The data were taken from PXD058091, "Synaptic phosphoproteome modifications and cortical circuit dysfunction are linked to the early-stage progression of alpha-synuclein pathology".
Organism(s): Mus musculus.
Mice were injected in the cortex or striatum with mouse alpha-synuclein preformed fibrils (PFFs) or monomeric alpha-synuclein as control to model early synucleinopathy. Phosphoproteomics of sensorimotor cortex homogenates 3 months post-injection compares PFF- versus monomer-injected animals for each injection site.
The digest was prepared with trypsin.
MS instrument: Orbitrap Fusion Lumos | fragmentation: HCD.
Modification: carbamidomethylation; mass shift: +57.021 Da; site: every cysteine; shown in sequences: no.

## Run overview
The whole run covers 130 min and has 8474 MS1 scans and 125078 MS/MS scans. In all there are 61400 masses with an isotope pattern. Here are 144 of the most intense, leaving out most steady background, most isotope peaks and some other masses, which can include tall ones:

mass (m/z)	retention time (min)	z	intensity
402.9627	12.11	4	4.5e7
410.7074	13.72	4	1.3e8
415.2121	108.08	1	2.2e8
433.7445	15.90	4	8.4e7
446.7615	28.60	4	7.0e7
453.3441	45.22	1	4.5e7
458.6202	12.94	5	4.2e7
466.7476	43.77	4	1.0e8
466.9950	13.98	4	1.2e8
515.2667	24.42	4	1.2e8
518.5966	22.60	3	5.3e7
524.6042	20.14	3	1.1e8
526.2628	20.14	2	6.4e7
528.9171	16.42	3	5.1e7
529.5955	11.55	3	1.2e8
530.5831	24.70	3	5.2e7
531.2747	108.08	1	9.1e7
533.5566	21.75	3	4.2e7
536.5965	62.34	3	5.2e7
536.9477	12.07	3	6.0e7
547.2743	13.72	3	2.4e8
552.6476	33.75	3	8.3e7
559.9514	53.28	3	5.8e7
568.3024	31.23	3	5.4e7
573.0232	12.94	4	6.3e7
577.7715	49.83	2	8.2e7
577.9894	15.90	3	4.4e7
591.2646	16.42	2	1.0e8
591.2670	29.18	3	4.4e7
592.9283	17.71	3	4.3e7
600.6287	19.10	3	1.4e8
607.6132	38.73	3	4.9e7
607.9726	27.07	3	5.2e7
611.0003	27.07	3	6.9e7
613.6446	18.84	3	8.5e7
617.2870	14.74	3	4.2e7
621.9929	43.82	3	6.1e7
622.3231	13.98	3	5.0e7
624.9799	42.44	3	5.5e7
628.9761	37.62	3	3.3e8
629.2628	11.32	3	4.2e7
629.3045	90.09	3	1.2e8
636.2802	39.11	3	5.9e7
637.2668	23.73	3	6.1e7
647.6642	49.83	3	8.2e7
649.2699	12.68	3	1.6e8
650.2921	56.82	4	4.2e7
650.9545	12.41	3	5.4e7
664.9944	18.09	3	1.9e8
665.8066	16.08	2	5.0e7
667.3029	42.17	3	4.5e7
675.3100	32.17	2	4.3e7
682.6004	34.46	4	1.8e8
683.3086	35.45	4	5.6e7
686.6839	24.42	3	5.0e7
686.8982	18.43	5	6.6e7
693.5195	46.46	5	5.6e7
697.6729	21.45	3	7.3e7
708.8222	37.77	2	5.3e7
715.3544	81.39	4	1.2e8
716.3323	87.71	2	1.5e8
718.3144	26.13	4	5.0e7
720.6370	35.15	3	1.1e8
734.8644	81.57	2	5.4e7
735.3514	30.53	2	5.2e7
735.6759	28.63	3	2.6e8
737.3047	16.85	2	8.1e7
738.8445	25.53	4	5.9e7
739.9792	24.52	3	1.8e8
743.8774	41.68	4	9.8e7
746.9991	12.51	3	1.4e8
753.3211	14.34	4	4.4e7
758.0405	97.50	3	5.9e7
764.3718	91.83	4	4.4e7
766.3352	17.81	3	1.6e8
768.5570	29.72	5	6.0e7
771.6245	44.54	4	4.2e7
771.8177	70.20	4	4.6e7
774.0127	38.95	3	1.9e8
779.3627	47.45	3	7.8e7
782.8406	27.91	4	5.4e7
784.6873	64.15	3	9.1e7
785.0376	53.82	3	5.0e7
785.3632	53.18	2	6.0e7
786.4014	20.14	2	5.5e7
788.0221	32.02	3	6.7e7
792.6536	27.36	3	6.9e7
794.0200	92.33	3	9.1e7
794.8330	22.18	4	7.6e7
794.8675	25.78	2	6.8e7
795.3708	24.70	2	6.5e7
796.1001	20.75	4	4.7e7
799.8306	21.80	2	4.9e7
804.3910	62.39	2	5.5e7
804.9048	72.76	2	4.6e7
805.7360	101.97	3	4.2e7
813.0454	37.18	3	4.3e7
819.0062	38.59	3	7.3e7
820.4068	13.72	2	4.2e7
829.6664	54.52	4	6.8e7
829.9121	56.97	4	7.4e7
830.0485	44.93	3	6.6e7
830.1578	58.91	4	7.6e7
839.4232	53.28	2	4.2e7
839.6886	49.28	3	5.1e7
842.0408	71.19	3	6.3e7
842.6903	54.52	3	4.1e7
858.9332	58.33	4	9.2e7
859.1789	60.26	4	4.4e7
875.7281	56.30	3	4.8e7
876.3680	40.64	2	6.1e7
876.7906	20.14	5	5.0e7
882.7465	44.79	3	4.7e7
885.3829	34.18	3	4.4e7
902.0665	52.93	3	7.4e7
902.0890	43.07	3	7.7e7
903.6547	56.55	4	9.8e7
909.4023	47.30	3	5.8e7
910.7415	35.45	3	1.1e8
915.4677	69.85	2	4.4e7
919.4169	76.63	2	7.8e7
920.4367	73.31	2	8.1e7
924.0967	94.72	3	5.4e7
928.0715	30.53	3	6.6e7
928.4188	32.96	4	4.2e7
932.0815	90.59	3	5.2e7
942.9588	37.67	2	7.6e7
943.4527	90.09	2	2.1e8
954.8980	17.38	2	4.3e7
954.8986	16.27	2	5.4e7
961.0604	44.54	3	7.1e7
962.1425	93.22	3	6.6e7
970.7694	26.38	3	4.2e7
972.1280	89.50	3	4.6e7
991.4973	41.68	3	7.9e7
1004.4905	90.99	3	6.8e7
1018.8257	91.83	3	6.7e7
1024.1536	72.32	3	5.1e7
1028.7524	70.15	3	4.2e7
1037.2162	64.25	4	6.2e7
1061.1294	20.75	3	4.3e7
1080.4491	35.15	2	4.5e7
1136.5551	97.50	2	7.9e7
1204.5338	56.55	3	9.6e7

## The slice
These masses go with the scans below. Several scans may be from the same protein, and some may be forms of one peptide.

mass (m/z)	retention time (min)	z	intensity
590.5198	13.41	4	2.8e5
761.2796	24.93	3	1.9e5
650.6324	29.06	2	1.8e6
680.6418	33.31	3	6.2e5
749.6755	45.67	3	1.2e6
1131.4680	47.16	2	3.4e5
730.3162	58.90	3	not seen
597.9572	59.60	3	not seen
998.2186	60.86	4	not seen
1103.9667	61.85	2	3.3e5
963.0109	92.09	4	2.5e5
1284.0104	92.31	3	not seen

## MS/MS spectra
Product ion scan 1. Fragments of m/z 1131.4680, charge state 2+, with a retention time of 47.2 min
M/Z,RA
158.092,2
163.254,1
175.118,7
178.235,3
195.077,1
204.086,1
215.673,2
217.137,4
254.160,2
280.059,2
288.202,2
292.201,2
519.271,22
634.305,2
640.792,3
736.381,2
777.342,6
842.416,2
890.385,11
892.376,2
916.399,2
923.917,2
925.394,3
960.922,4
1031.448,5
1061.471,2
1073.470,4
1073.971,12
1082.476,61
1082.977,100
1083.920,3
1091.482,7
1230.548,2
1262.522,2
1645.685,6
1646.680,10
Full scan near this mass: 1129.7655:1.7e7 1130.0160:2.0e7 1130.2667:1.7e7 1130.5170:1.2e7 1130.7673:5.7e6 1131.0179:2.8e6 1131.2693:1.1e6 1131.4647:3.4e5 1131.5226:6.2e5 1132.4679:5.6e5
Leading candidate: MIAS[Phospho]PEGSETMREEDACLR
Confidence in the match: 0.90
Identified fragments: 1082.98 prec-H3PO4++ isotope, 1082.48 prec-H3PO4++, 519.27 y4, 890.39 y15++, 1646.68 b15-H3PO4 isotope, 175.12 y1, 1645.69 b15-H3PO4, 777.34 y13++, 1031.45 y8-NH3, 217.14 a2, 640.79 y10++, 892.38 y7, 288.20 y2, 634.31 y5, 158.09 y1-NH3

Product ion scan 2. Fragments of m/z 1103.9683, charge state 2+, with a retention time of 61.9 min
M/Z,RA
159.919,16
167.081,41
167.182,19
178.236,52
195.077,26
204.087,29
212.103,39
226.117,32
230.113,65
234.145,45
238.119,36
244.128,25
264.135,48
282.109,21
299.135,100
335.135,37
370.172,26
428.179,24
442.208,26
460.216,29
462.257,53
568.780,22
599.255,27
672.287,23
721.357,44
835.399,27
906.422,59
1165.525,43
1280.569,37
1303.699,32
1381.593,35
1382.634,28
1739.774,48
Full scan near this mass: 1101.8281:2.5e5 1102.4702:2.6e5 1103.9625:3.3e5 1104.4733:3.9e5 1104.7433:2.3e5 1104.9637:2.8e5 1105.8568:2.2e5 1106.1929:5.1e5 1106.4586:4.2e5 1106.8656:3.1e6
Leading candidate: TQS[Phospho]APNFTDMQANCVDISK
Confidence in the match: 0.75
Also possible: T[Phospho]QSAPNFTDMQANCVDISK 0.15
Positional isomers that this scan does not fully resolve.
Identified fragments for the leading candidate: 299.14 b3-H3PO4, 230.11 b2, 462.26 y4, 1739.77 y15, 234.15 y2, 721.36 y6, 1165.53 y10, 212.10 b2-H2O, 1280.57 y11, 460.22 int PNFT, 835.40 y7, 370.17 b4-H3PO4

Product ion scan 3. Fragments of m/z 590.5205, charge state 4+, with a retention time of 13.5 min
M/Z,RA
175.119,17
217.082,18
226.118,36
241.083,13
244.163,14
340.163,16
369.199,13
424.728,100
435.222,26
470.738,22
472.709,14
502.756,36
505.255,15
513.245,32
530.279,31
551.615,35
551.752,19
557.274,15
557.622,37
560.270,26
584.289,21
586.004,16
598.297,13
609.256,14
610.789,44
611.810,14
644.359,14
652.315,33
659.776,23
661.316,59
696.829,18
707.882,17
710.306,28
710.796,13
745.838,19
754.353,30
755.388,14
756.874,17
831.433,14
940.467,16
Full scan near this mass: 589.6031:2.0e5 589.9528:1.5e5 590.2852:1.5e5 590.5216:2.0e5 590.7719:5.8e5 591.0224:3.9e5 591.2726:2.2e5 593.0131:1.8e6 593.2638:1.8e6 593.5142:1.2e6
Leading candidate: KLCQPQNATTDSS[Phospho]PPREHGR
Confidence in the match: 0.80
Also possible: KLCQPQNATTDS[Phospho]SPPREHGR 0.15
Positional isomers that this scan does not fully resolve.
Identified fragments for the leading candidate: 424.73 y7++, 661.32 y12-H3PO4++, 610.79 y11-H3PO4++, 502.76 y9-H3PO4++, 226.12 int QP, 513.25 b4-NH3, 530.28 b4, 710.31 y12++, 435.22 b7++, 560.27 y10-H3PO4++, 659.78 y11++, 470.74 b8++, 696.83 y13-H3PO4++, 217.08 int TD, 175.12 y1, 340.16 int PQN, 940.47 b8, 755.39 b6, 609.26 y10++, 369.20 y3

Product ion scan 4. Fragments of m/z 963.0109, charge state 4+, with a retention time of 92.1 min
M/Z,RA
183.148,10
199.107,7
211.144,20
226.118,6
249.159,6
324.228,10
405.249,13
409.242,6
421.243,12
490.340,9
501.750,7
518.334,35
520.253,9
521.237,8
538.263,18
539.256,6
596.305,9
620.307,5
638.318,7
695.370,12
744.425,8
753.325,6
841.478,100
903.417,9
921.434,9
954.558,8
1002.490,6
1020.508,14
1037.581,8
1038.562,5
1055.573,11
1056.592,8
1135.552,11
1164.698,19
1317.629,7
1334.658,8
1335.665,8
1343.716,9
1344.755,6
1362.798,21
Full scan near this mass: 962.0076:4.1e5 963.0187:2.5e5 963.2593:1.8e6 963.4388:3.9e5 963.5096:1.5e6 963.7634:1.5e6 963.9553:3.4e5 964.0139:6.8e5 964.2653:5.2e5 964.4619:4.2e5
Leading candidate: AS[Phospho]PATQPPPLLPPSTPGPDATVVGSAPTPLLPPSATAAVK
Confidence in the match: 0.40
Also possible: ASPAT[Phospho]QPPPLLPPSTPGPDATVVGSAPTPLLPPSATAAVK 0.15
Positional isomers that this scan does not fully resolve.
Identified fragments for the leading candidate: 841.48 y9, 518.33 int PPPLL, 1362.80 y14, 211.14 int PL, 1164.70 y12, 538.26 b6-H3PO4, 405.25 int PPPL, 421.24 y9++, 1135.55 b11-H2O, 324.23 int PLL, 183.15 int PL-CO, 954.56 y10, 744.43 y8, 199.11 int TP, 226.12 int QP, 409.24 int PTPL

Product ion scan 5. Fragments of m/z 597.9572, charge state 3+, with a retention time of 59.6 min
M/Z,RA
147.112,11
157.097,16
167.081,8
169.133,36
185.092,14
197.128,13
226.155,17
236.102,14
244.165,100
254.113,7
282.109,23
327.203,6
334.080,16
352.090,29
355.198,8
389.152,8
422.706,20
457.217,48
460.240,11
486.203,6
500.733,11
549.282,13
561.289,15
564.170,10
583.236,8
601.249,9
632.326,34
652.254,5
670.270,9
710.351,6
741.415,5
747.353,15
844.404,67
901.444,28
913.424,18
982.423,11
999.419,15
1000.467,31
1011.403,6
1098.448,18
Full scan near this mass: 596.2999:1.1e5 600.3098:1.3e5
Leading candidate: APEETQGLTAS[Phospho]PALTPK with an M+1 precursor
Confidence in the match: 0.25
Also possible: APEETQGLTASPALT[Phospho]PK with an M+1 precursor 0.10; APEETQGLT[Phospho]ASPALTPK with an M+1 precursor 0.05
Positional isomers that this scan does not fully resolve.
Identified fragments for the leading candidate: 244.17 y2, 632.33 y12++, 226.16 y2-H2O, 747.35 y14++, 147.11 y1, 327.20 y3-H2O

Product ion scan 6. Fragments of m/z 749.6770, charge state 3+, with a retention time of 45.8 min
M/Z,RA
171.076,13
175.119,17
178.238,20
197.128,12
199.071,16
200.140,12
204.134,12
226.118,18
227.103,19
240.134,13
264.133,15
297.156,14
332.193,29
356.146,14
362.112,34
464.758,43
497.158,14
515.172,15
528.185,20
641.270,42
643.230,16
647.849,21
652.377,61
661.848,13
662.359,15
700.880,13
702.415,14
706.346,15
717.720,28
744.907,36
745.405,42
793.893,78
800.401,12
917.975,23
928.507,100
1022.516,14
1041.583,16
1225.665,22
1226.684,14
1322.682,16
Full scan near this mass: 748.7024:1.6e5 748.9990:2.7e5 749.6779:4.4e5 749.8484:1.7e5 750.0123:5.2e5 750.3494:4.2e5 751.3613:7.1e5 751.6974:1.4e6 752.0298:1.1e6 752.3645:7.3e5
Leading candidate: ESSDNQPPS[Phospho]PSLPEELKGQK
Confidence in the match: 0.90
Identified fragments: 928.51 y8, 793.89 y14++, 464.76 y8++, 745.41 y14-H3PO4++ isotope, 744.91 y14-H3PO4++, 362.11 int PPS[Phospho], 332.19 y3, 1225.67 y11, 647.85 y12-H3PO4++, 227.10 int PE, 226.12 int QP, 643.23 b6-H2O, 199.07 b2-H2O, 1041.58 y9, 515.17 b5-H2O, 702.42 y6, 356.15 int PEE

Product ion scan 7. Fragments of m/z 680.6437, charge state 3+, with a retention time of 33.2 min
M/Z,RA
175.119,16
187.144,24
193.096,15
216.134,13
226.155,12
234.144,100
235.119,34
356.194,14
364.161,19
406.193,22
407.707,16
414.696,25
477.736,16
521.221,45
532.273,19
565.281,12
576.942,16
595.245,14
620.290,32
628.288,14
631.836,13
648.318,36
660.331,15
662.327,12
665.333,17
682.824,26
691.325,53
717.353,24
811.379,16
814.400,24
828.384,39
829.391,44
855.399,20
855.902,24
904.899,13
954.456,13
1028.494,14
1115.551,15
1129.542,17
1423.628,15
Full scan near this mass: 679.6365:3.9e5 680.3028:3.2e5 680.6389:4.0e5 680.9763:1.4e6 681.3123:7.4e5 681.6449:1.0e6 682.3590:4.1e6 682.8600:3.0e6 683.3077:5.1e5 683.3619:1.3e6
Leading candidate: TLPHEPPSEAS[Phospho]PGQVEER
Confidence in the match: 0.90
Identified fragments: 682.82 y13-H3PO4++, 814.40 y7, 187.14 a2, 717.35 y6, 364.16 int PHE, 532.27 y4, 407.71 y7++, 175.12 y1, 477.74 y9-H3PO4++, 660.33 y5, 954.46 y9-H3PO4

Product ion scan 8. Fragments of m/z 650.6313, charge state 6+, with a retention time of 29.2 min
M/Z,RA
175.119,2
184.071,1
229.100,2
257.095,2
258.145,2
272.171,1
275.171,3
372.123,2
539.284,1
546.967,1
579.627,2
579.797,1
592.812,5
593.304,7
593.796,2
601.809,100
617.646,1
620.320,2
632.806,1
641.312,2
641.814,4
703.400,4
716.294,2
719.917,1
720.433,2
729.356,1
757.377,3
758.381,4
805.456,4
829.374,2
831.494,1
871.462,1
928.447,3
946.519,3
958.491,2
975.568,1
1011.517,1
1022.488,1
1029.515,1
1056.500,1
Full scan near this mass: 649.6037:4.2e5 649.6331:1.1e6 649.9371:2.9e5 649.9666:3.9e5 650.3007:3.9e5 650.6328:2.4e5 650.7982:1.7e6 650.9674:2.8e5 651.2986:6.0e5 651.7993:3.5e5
Leading candidate: none found

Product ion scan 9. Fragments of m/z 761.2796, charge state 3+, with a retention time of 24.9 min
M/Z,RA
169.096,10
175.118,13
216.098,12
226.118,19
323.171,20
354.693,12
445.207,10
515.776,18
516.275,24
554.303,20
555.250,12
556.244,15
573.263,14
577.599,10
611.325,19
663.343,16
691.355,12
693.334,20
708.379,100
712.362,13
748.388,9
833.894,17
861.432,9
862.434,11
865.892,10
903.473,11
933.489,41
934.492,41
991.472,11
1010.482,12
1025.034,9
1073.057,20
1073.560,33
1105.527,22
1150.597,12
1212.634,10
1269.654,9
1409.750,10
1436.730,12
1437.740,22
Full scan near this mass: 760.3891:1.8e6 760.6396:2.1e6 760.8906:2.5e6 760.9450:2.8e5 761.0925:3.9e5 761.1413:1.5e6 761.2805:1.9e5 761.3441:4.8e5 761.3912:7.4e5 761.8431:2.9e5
Leading candidate: no reliable match
A peptide near this m/z would explain some peaks: QTSQQPAGPPAQQRPPPQGGPPQPGPGPQR, charge 4, m/z 760.39; its peaks: 175.12 y1, 445.21 b4, 554.30 y5, 573.26 b5, 611.33 y6, 708.38 y7, 933.49 y9

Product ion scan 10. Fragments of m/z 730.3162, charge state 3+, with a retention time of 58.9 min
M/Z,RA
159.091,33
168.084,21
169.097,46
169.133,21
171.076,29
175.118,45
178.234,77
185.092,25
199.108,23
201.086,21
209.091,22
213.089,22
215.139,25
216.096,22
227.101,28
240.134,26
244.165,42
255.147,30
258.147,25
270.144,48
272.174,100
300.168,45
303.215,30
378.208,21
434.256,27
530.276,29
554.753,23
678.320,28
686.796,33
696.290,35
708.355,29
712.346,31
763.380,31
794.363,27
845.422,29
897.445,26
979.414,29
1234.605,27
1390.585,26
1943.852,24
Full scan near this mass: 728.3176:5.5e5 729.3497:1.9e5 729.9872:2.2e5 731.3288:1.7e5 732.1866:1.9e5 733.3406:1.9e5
Leading candidate: WLLEGTPSSAS[Phospho]EGDEDMRK with an M+1 precursor
Confidence in the match: 0.35
Also possible: WLLEGTPS[Phospho]SASEGDEDMRK with an M+1 precursor 0.15; WLLEGTPSS[Phospho]ASEGDEDMRK with an M+1 precursor 0.15; WLLEGT[Phospho]PSSASEGDEDMRK with an M+1 precursor 0.10
Positional isomers that this scan does not fully resolve.
Identified fragments for the leading candidate: 272.17 a2, 300.17 b2, 159.09 imm(W), 303.22 y2, 979.41 y8, 678.32 y5, 434.26 y3, 1390.59 y13-H3PO4, 1943.85 b18-H3PO4

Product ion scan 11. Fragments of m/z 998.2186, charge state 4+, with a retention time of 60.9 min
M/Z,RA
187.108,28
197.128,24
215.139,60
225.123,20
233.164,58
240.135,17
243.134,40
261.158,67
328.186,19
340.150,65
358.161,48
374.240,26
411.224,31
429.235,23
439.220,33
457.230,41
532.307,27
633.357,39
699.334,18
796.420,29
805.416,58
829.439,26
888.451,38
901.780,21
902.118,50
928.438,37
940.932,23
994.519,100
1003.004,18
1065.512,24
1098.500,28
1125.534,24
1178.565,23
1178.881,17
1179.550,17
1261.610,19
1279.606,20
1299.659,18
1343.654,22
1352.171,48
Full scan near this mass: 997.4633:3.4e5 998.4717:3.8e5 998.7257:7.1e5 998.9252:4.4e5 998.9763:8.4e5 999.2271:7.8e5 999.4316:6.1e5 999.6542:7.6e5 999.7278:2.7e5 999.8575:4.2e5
Leading candidate: EIDVLEFGESAPAASKENSAAPS[Phospho]PGRPQSASPAKEEQK
Confidence in the match: 0.55
Identified fragments: 340.15 b3-H2O, 215.14 a2, 805.42 y15++, 902.12 y26+++ isotope, 358.16 b3, 457.23 b4, 243.13 b2, 888.45 y17-H3PO4++, 928.44 y17-H2O++, 439.22 b4-H2O, 796.42 y15-H2O++, 829.44 y7, 429.24 a4, 1178.57 y34+++, 901.78 y26+++, 225.12 b2-H2O, 328.19 int IDV, 1299.66 y12, 1003.00 y20-H3PO4++, 240.14 int APA

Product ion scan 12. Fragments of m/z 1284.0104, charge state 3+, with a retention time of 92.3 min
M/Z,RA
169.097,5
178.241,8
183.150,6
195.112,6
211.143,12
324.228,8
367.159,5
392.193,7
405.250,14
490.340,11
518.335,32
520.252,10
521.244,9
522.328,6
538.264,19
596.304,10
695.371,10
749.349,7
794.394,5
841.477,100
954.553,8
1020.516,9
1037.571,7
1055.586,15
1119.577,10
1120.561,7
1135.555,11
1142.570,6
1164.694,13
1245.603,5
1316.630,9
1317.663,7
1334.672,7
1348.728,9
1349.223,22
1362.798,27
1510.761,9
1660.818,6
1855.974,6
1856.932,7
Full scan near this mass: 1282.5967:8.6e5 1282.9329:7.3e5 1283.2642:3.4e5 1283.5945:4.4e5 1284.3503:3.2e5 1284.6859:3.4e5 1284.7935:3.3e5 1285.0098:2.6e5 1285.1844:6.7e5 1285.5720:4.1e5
Leading candidate: AS[Phospho]PATQPPPLLPPSTPGPDATVVGSAPTPLLPPSATAAVK with an M+1 precursor
Confidence in the match: 0.40
Also possible: ASPAT[Phospho]QPPPLLPPSTPGPDATVVGSAPTPLLPPSATAAVK with an M+1 precursor 0.20
Positional isomers that this scan does not fully resolve.
Identified fragments for the leading candidate: 841.48 y9, 518.34 int PPPLL, 1362.80 y14, 1349.22 y29++ isotope, 538.26 b6-H3PO4, 1055.59 b11-H3PO4, 405.25 int PPPL, 1164.69 y12, 211.14 int PL, 1135.56 b11-H2O, 1348.73 y29++, 954.55 y10, 324.23 int PLL, 522.33 int PTPLL, 183.15 int PL-CO, 195.11 int PP, 367.16 int PGPD, 169.10 int PA

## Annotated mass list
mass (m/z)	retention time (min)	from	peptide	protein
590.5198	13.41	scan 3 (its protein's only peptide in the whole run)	KLCQPQNATTDSS[Phospho]PPREHGR (site uncertain)	Ell (rests on one peptide)
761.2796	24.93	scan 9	unknown	-
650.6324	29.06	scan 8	unknown	-
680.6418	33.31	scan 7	TLPHEPPSEAS[Phospho]PGQVEER	Epb41l1
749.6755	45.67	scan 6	ESSDNQPPS[Phospho]PSLPEELKGQK	Cracd
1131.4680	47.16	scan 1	MIAS[Phospho]PEGSETMREEDACLR	Epb41l1
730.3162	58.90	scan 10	WLLEGTPSSAS[Phospho]EGDEDMRK with an M+1 precursor (only a guess)	Palm, if the peptide is right
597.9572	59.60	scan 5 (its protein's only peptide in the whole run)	APEETQGLTAS[Phospho]PALTPK with an M+1 precursor (only a guess)	Spata31d1b, if the peptide is right (rests on one peptide)
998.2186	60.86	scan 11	EIDVLEFGESAPAASKENSAAPS[Phospho]PGRPQSASPAKEEQK (uncertain)	Palm, if the peptide is right
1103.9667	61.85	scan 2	TQS[Phospho]APNFTDMQANCVDISK (site uncertain)	Osbpl6
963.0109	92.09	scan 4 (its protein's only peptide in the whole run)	AS[Phospho]PATQPPPLLPPSTPGPDATVVGSAPTPLLPPSATAAVK (only a guess)	Khdrbs1, if the peptide is right (rests on one peptide)
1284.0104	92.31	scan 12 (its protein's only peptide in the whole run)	AS[Phospho]PATQPPPLLPPSTPGPDATVVGSAPTPLLPPSATAAVK with an M+1 precursor (only a guess)	Khdrbs1, if the peptide is right (rests on one peptide)

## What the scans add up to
- Scans 1 and 7: 2 peptides of Erythrocyte membrane protein band 4.1 like 1 (Epb41l1, E9PV14). These scans cover residues 632-650 and 1110-1127 of its 1556 residues.